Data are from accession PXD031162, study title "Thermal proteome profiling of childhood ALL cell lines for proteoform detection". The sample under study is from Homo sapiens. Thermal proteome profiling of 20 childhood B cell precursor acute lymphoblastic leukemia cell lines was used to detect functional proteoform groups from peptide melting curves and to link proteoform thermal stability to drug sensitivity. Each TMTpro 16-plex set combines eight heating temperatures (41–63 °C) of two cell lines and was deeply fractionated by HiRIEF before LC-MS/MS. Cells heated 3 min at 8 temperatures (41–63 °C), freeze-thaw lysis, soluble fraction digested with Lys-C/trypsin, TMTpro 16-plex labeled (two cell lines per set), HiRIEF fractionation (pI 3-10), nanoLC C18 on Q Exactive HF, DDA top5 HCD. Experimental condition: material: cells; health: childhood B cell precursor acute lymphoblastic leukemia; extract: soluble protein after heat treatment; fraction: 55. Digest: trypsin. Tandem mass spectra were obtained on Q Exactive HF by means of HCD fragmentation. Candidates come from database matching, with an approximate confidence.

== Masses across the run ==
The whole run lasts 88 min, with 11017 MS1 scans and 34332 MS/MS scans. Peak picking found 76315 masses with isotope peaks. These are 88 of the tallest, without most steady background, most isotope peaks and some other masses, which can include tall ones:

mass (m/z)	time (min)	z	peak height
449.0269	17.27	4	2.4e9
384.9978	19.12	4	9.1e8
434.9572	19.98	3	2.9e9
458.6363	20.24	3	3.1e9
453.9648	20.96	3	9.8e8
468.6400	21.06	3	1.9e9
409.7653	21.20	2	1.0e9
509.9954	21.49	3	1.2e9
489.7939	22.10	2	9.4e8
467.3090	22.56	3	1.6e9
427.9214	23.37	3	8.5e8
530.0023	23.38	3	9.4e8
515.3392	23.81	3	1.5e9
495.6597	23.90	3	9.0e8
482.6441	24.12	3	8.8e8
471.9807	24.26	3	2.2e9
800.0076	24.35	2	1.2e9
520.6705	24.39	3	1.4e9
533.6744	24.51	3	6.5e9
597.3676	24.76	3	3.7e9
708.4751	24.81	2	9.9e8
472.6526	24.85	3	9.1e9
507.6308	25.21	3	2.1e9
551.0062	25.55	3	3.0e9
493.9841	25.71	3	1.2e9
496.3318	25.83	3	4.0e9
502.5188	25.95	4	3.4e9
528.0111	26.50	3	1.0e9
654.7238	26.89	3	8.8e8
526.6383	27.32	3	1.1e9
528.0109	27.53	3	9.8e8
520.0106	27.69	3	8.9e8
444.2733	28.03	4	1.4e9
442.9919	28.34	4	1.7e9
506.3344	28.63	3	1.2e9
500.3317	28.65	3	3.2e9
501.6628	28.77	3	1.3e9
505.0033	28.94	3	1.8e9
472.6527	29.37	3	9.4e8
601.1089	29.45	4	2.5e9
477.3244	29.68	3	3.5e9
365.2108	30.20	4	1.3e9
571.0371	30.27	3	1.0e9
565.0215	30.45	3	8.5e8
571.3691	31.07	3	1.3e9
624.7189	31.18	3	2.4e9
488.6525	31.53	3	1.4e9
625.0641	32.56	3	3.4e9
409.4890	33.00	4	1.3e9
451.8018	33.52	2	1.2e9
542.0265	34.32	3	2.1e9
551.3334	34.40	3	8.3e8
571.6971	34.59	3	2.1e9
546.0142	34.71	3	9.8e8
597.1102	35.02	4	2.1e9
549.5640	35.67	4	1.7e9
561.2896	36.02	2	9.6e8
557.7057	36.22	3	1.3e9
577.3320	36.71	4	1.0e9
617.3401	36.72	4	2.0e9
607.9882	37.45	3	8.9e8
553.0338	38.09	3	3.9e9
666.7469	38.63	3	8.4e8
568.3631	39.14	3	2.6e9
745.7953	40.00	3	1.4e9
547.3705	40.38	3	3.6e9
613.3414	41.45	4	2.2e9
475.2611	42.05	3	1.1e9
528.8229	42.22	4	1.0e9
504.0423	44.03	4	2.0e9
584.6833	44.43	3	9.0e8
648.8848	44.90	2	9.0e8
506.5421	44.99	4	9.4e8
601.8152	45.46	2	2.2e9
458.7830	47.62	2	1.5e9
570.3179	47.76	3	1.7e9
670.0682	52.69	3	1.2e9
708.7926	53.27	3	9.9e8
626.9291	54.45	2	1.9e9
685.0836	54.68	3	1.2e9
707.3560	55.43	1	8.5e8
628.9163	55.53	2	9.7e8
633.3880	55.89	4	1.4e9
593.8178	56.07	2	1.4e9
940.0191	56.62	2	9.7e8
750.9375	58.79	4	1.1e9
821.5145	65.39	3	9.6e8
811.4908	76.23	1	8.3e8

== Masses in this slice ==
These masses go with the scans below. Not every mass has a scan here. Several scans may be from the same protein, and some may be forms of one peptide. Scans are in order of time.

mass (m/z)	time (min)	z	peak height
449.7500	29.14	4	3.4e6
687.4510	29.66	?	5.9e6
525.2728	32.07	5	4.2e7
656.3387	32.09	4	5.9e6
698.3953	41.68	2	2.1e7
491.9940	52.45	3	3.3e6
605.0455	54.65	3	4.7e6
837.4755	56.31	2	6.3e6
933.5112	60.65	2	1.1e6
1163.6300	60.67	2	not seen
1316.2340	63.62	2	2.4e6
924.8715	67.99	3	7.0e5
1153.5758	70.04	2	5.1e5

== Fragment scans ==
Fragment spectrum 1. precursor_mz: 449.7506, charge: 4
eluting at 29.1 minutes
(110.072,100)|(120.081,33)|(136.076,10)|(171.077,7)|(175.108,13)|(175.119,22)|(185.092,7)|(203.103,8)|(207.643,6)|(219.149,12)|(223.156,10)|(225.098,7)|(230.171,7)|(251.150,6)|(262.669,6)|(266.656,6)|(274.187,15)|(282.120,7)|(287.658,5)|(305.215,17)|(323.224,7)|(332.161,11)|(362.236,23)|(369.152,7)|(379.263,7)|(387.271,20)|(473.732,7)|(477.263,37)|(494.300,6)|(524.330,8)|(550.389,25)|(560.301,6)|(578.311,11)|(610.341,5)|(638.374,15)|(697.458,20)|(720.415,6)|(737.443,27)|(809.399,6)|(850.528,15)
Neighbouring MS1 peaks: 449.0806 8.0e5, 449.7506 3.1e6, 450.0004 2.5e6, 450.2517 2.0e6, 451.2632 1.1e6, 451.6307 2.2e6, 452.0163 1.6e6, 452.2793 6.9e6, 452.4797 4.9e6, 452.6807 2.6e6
Annotated peaks:
mz,ion
175.119,y1 +R
274.187,y2 +V
387.271,y3 +L
524.330,y4 +H
262.669,y4 2+
638.374,y5 +N
737.443,y6 +V
850.528,y7 +I
494.300,y8 2+ +H
362.236,b1 +[+304.2071]-G
477.263,b2 +N[+0.9840]
578.311,b3 +T
809.399,b6 +SGS
473.732,b7 2+ +H
720.415,y6-NH3
560.301,b3-H2O
223.156,internal-HI-CO
225.098,internal-SH
251.150,internal-HI
282.120,internal-GSH
369.152,internal-SGSH
110.072,immonium H
305.215,intact tag
Ranking:
1. [+304.2071]-GN[+0.9840]TSGSHIVNHLVR 0.99

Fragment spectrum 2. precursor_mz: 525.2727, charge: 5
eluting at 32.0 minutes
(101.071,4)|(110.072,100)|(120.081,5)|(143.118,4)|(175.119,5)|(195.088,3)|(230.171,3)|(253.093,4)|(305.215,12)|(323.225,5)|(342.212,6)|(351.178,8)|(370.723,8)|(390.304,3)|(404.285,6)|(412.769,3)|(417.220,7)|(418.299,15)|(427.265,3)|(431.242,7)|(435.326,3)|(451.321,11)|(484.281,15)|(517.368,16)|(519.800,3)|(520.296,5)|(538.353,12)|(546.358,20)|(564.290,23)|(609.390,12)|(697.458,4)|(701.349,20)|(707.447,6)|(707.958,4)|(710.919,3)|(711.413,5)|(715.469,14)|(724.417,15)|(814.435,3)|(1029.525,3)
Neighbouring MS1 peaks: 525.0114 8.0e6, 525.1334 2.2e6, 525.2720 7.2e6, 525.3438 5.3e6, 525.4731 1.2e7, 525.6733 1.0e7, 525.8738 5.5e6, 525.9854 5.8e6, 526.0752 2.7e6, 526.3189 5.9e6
Annotated peaks:
mz,ion
175.119,y1 +R
417.220,y3 +NQ
564.290,y4 +F
701.349,y5 +H
351.178,y5 2+
814.435,y6 +L
1029.525,y8 +NT
418.299,b1 +[+304.2071]-L
546.358,b2 +Q
342.212,b3 2+ +H
370.723,b4 2+ +G
427.265,b5 2+ +L
520.296,b7 2+ +EG
390.304,a1
195.088,internal-HG
101.071,immonium Q
110.072,immonium H
120.081,immonium F
305.215,intact tag
Ranking:
1. [+304.2071]-LQHGLEGHTGC[+57.0215]VNTLHFNQR 0.99

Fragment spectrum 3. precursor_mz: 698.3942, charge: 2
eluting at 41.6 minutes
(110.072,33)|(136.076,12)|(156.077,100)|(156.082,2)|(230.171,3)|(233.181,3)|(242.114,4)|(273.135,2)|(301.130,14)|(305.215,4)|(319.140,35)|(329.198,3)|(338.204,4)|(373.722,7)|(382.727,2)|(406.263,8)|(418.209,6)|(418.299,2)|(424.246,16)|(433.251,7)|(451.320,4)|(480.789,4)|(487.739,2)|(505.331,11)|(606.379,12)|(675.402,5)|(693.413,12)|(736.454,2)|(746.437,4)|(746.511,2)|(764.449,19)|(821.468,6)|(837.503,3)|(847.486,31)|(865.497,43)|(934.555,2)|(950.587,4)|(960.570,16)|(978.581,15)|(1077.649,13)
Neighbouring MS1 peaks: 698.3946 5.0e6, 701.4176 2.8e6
Annotated peaks:
mz,ion
156.077,y1 +H
319.140,y2 +Y
418.209,y3 +V
406.263,b1 +[+304.2071]-T
505.331,b2 +V
606.379,b3 +T
693.413,b4 +S
764.449,b5 +A
865.497,b6 +T
978.581,b7 +I
1077.649,b8 +V
301.130,y2-H2O
675.402,b4-H2O
746.437,b5-H2O
847.486,b6-H2O
960.570,b7-H2O
736.454,a5
837.503,a6
950.587,a7
110.072,immonium H
136.076,immonium Y
305.215,intact tag
Ranking:
1. [+304.2071]-TVTSATIVYH 0.99

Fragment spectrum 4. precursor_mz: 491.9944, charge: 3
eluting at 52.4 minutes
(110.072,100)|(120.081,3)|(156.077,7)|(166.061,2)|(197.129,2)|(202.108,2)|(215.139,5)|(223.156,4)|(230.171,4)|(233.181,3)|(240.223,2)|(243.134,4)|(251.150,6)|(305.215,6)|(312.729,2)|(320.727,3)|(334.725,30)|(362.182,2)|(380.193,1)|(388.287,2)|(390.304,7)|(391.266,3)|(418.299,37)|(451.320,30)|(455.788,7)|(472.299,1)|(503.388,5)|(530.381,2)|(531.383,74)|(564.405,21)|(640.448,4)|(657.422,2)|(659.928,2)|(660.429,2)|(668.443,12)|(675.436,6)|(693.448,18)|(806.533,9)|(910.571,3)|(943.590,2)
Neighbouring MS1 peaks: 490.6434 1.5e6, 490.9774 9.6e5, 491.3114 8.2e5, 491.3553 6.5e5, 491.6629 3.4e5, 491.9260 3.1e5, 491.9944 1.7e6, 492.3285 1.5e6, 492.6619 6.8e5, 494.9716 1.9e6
Annotated peaks: none
Ranking: no peptide assigned

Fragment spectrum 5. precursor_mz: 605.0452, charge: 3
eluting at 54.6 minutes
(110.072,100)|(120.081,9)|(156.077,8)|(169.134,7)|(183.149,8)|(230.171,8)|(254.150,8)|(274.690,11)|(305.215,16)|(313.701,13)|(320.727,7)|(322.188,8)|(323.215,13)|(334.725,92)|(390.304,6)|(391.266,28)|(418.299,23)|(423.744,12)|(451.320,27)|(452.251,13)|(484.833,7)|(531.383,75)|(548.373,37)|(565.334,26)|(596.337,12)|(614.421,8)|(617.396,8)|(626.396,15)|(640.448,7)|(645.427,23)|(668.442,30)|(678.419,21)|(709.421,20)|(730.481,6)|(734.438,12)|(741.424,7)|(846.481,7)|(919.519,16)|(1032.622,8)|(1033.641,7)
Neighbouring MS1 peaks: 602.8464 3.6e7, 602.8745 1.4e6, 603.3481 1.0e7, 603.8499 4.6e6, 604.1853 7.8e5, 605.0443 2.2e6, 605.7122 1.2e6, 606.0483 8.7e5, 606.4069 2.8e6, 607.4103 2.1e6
Annotated peaks:
mz,ion
451.320,y1 +K[+304.2071]
548.373,y2 +P
274.690,y2 2+
734.438,y4 +EG
919.519,y6 +GQ
418.299,b1 +[+304.2071]-I
531.383,b2 +L
668.442,b3 +H
334.725,b3 2+
391.266,b4 2+ +L
390.304,a1
640.448,a3
110.072,immonium H
305.215,intact tag
Ranking:
1. [+304.2071]-ILHLLGQEGPK[+304.2071] 0.99

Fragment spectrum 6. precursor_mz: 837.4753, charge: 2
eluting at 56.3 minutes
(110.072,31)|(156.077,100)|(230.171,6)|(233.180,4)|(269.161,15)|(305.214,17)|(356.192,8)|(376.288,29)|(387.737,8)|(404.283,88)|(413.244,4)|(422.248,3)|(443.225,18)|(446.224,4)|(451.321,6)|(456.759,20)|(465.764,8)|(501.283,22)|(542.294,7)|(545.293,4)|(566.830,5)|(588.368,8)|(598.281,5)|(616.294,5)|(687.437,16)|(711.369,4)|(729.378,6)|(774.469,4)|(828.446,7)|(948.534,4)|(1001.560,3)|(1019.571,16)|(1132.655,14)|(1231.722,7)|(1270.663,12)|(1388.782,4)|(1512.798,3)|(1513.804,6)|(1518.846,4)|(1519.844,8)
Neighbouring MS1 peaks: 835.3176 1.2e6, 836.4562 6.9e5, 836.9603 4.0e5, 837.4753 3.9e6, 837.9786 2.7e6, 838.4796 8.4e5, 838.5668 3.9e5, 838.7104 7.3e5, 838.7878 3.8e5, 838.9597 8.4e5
Annotated peaks:
mz,ion
156.077,y1 +H
269.161,y2 +L
356.192,y3 +S
443.225,y4 +S
542.294,y5 +V
1270.663,y13
404.283,b1 +[+304.2071]-V
588.368,b3 +PS
687.437,b4 +V
774.469,b5 +S
948.534,b7 +SS
1019.571,b8 +A
1132.655,b9 +L
1231.722,b10 +V
1001.560,b8-H2O
376.288,a1
110.072,immonium H
305.214,intact tag
Ranking:
1. [+304.2071]-VPSVSSSALVSSLH 0.99

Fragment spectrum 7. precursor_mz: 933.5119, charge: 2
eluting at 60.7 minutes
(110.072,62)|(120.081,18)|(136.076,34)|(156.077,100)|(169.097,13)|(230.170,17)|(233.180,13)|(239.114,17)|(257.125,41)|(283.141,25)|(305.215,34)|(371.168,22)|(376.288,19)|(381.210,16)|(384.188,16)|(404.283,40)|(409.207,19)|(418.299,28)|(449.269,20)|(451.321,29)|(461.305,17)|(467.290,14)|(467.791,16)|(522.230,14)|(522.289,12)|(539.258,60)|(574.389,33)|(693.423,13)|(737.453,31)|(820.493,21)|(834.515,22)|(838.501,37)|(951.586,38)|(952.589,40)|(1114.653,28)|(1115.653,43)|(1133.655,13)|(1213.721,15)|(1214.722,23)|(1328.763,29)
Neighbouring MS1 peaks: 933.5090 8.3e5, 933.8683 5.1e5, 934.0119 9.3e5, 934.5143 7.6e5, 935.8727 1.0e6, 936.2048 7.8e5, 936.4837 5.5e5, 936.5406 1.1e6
Annotated peaks:
mz,ion
156.077,y1 +H
257.125,y2 +T
371.168,y3 +N
539.258,y5 +PA
404.283,b1 +[+304.2071]-V
461.305,b2 +G
574.389,b3 +L
737.453,b4 +Y
838.501,b5 +T
951.586,b6 +I
1114.653,b7 +Y
1213.721,b8 +V
239.114,y2-H2O
522.230,y5-NH3
820.493,b5-H2O
376.288,a1
169.097,internal-PA
283.141,internal-NPA
384.188,internal-PANT
110.072,immonium H
136.076,immonium Y
305.215,intact tag
952.589,b6 13C
Ranking:
1. [+304.2071]-VGLYTIYVNPANTH 0.99

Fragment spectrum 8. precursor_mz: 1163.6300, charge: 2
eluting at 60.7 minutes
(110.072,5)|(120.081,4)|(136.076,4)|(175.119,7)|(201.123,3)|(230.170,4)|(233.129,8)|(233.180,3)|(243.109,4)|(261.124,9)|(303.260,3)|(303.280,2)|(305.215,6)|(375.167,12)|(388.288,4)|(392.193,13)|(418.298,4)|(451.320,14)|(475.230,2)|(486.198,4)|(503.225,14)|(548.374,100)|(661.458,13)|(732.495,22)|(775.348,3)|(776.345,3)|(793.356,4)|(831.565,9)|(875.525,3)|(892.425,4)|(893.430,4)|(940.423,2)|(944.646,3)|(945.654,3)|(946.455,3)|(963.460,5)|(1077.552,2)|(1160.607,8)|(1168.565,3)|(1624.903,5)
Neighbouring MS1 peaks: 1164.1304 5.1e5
Annotated peaks:
mz,ion
451.320,y1 +K[+304.2071]
548.374,y2 +P
661.458,y3 +L
732.495,y4 +A
831.565,y5 +V
944.646,y6 +L
201.123,b2 +SL
233.129,internal-PY-CO
243.109,internal-NQ
261.124,internal-PY
375.167,internal-PYN
503.225,internal-PYNQ
136.076,immonium Y
305.215,intact tag
Ranking:
1. SLPYNQPGTC[+57.0215]YTLVALPK[+304.2071] 0.90

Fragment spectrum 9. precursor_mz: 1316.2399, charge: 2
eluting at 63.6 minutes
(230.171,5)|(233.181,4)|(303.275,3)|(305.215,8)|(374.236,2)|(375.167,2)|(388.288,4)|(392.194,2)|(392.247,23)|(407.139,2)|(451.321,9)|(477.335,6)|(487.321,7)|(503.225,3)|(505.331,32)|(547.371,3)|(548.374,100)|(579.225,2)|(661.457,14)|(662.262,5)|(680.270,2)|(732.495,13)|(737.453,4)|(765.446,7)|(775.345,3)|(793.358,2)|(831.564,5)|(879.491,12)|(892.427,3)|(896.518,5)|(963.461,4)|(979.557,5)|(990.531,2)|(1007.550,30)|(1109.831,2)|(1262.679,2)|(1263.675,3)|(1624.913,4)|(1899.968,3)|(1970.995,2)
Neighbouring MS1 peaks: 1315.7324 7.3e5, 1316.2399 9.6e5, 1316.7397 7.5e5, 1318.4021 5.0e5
Annotated peaks:
mz,ion
451.321,y1 +K[+304.2071]
548.374,y2 +P
661.457,y3 +L
732.495,y4 +A
831.564,y5 +V
392.247,b1 +[+304.2071]-S
505.331,b2 +L
765.446,b4 +PY
879.491,b5 +N
1007.550,b6 +Q
1262.679,b9 +PGT
487.321,b2-H2O
990.531,b6-NH3
477.335,a2
737.453,a4
979.557,a6
375.167,internal-PYN
503.225,internal-PYNQ
579.225,internal-PGTC[+57.0215]Y
680.270,internal-PGTC[+57.0215]YT
305.215,intact tag
1263.675,b9 13C
Ranking:
1. [+304.2071]-SLPYNQPGTC[+57.0215]YTLVALPK[+304.2071] as its M+1 isotope 0.99

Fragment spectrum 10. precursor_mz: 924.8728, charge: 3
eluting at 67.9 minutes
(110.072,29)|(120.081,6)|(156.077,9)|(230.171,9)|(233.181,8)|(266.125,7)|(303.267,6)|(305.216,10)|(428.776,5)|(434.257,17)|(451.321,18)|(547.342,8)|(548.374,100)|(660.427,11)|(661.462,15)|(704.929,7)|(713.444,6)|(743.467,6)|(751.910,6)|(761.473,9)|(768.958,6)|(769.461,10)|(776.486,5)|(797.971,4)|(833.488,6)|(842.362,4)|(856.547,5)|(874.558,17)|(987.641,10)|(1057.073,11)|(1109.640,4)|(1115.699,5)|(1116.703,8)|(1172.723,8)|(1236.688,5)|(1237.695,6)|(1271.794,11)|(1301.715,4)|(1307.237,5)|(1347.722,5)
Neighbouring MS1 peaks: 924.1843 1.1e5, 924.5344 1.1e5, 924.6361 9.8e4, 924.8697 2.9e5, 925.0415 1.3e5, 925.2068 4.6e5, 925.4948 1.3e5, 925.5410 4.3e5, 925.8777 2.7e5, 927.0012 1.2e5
Annotated peaks:
mz,ion
451.321,y1 +K[+304.2071]
548.374,y2 +P
661.462,y3 +I
776.486,y4 +D
1236.688,y9
434.257,b1 +[+304.2071]-E
547.342,b2 +I
660.427,b3 +L
761.473,b4 +T
874.558,b5 +L
987.641,b6 +L
1115.699,b7 +Q
1172.723,b8 +G
1271.794,b9 +V
704.929,b10 2+ +H
768.958,b11 2+ +Q
1347.722,y10-NH3
743.467,b4-H2O
856.547,b5-H2O
266.125,internal-HQ
110.072,immonium H
120.081,immonium F
305.216,intact tag
769.461,b11 2+ 13C
1237.695,y9 13C
Ranking:
1. [+304.2071]-EILTLLQGVHQGAGFQDIPK[+304.2071] 0.99

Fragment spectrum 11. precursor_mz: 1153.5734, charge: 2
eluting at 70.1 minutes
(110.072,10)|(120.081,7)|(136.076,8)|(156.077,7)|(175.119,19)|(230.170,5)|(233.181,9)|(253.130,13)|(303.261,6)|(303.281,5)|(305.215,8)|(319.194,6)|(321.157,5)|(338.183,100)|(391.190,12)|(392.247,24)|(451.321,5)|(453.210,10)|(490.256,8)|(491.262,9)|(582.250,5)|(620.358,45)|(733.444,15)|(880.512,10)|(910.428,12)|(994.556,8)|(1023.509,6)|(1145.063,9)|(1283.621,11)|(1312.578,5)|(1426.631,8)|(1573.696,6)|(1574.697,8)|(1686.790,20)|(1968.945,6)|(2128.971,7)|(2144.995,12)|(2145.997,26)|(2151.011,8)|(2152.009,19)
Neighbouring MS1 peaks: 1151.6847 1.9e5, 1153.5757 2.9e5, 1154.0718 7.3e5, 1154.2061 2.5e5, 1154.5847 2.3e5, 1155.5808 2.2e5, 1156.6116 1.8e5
Annotated peaks:
mz,ion
175.119,y1 +R
338.183,y2 +Y
453.210,y3 +D
582.250,y4 +E
910.428,y7 +TNL
1023.509,y8 +I
1312.578,y10 +C[+57.0215]E
1426.631,y11 +N
1573.696,y12 +F
1686.790,y13 +L
392.247,b1 +[+304.2071]-S
620.358,b3 +LD
733.444,b4 +L
880.512,b5 +F
994.556,b6 +N
1283.621,b8 +C[+57.0215]E
1968.945,b14
321.157,y2-NH3
1145.063,parent-NH3 2+
120.081,immonium F
136.076,immonium Y
305.215,intact tag
1574.697,y12 13C
Ranking:
1. [+304.2071]-SLDLFNC[+57.0215]EITNLEDYR 0.99

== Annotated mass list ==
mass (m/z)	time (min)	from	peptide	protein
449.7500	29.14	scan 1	[+304.2071]-GN[+0.9840]TSGSHIVNHLVR	UPF1
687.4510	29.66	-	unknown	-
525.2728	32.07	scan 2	[+304.2071]-LQHGLEGHTGC[+57.0215]VNTLHFNQR	DCAF8
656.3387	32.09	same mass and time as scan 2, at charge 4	[+304.2071]-LQHGLEGHTGC[+57.0215]VNTLHFNQR	DCAF8
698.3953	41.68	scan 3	[+304.2071]-TVTSATIVYH	UPF1
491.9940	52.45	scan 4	unknown	-
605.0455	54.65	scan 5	[+304.2071]-ILHLLGQEGPK[+304.2071]	COPG1
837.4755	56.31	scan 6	[+304.2071]-VPSVSSSALVSSLH	COPG1
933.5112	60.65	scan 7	[+304.2071]-VGLYTIYVNPANTH	DCAF8
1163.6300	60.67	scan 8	SLPYNQPGTC[+57.0215]YTLVALPK[+304.2071]	COPG1
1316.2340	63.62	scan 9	[+304.2071]-SLPYNQPGTC[+57.0215]YTLVALPK[+304.2071] as its M+1 isotope	COPG1
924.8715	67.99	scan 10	[+304.2071]-EILTLLQGVHQGAGFQDIPK[+304.2071]	TSN
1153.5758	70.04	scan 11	[+304.2071]-SLDLFNC[+57.0215]EITNLEDYR	ANP32E

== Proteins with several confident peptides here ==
- Scans 1 and 3: 2 peptides of Regulator of nonsense transcripts 1 (UPF1, Q92900). These scans cover residues 149-162 and 510-519 of its 1129 residues.
- Scans 2 and 7: 2 peptides of DDB1- and CUL4-associated factor 8 (DCAF8, Q5TAQ9). These scans cover residues 185-204 and 332-345 of its 597 residues.
- Scans 5, 6, 8 and 9: 3 peptides of Coatomer subunit gamma-1 (COPG1, Q9Y678). These scans cover residues 152-165, 455-465 and 697-714 of its 874 residues.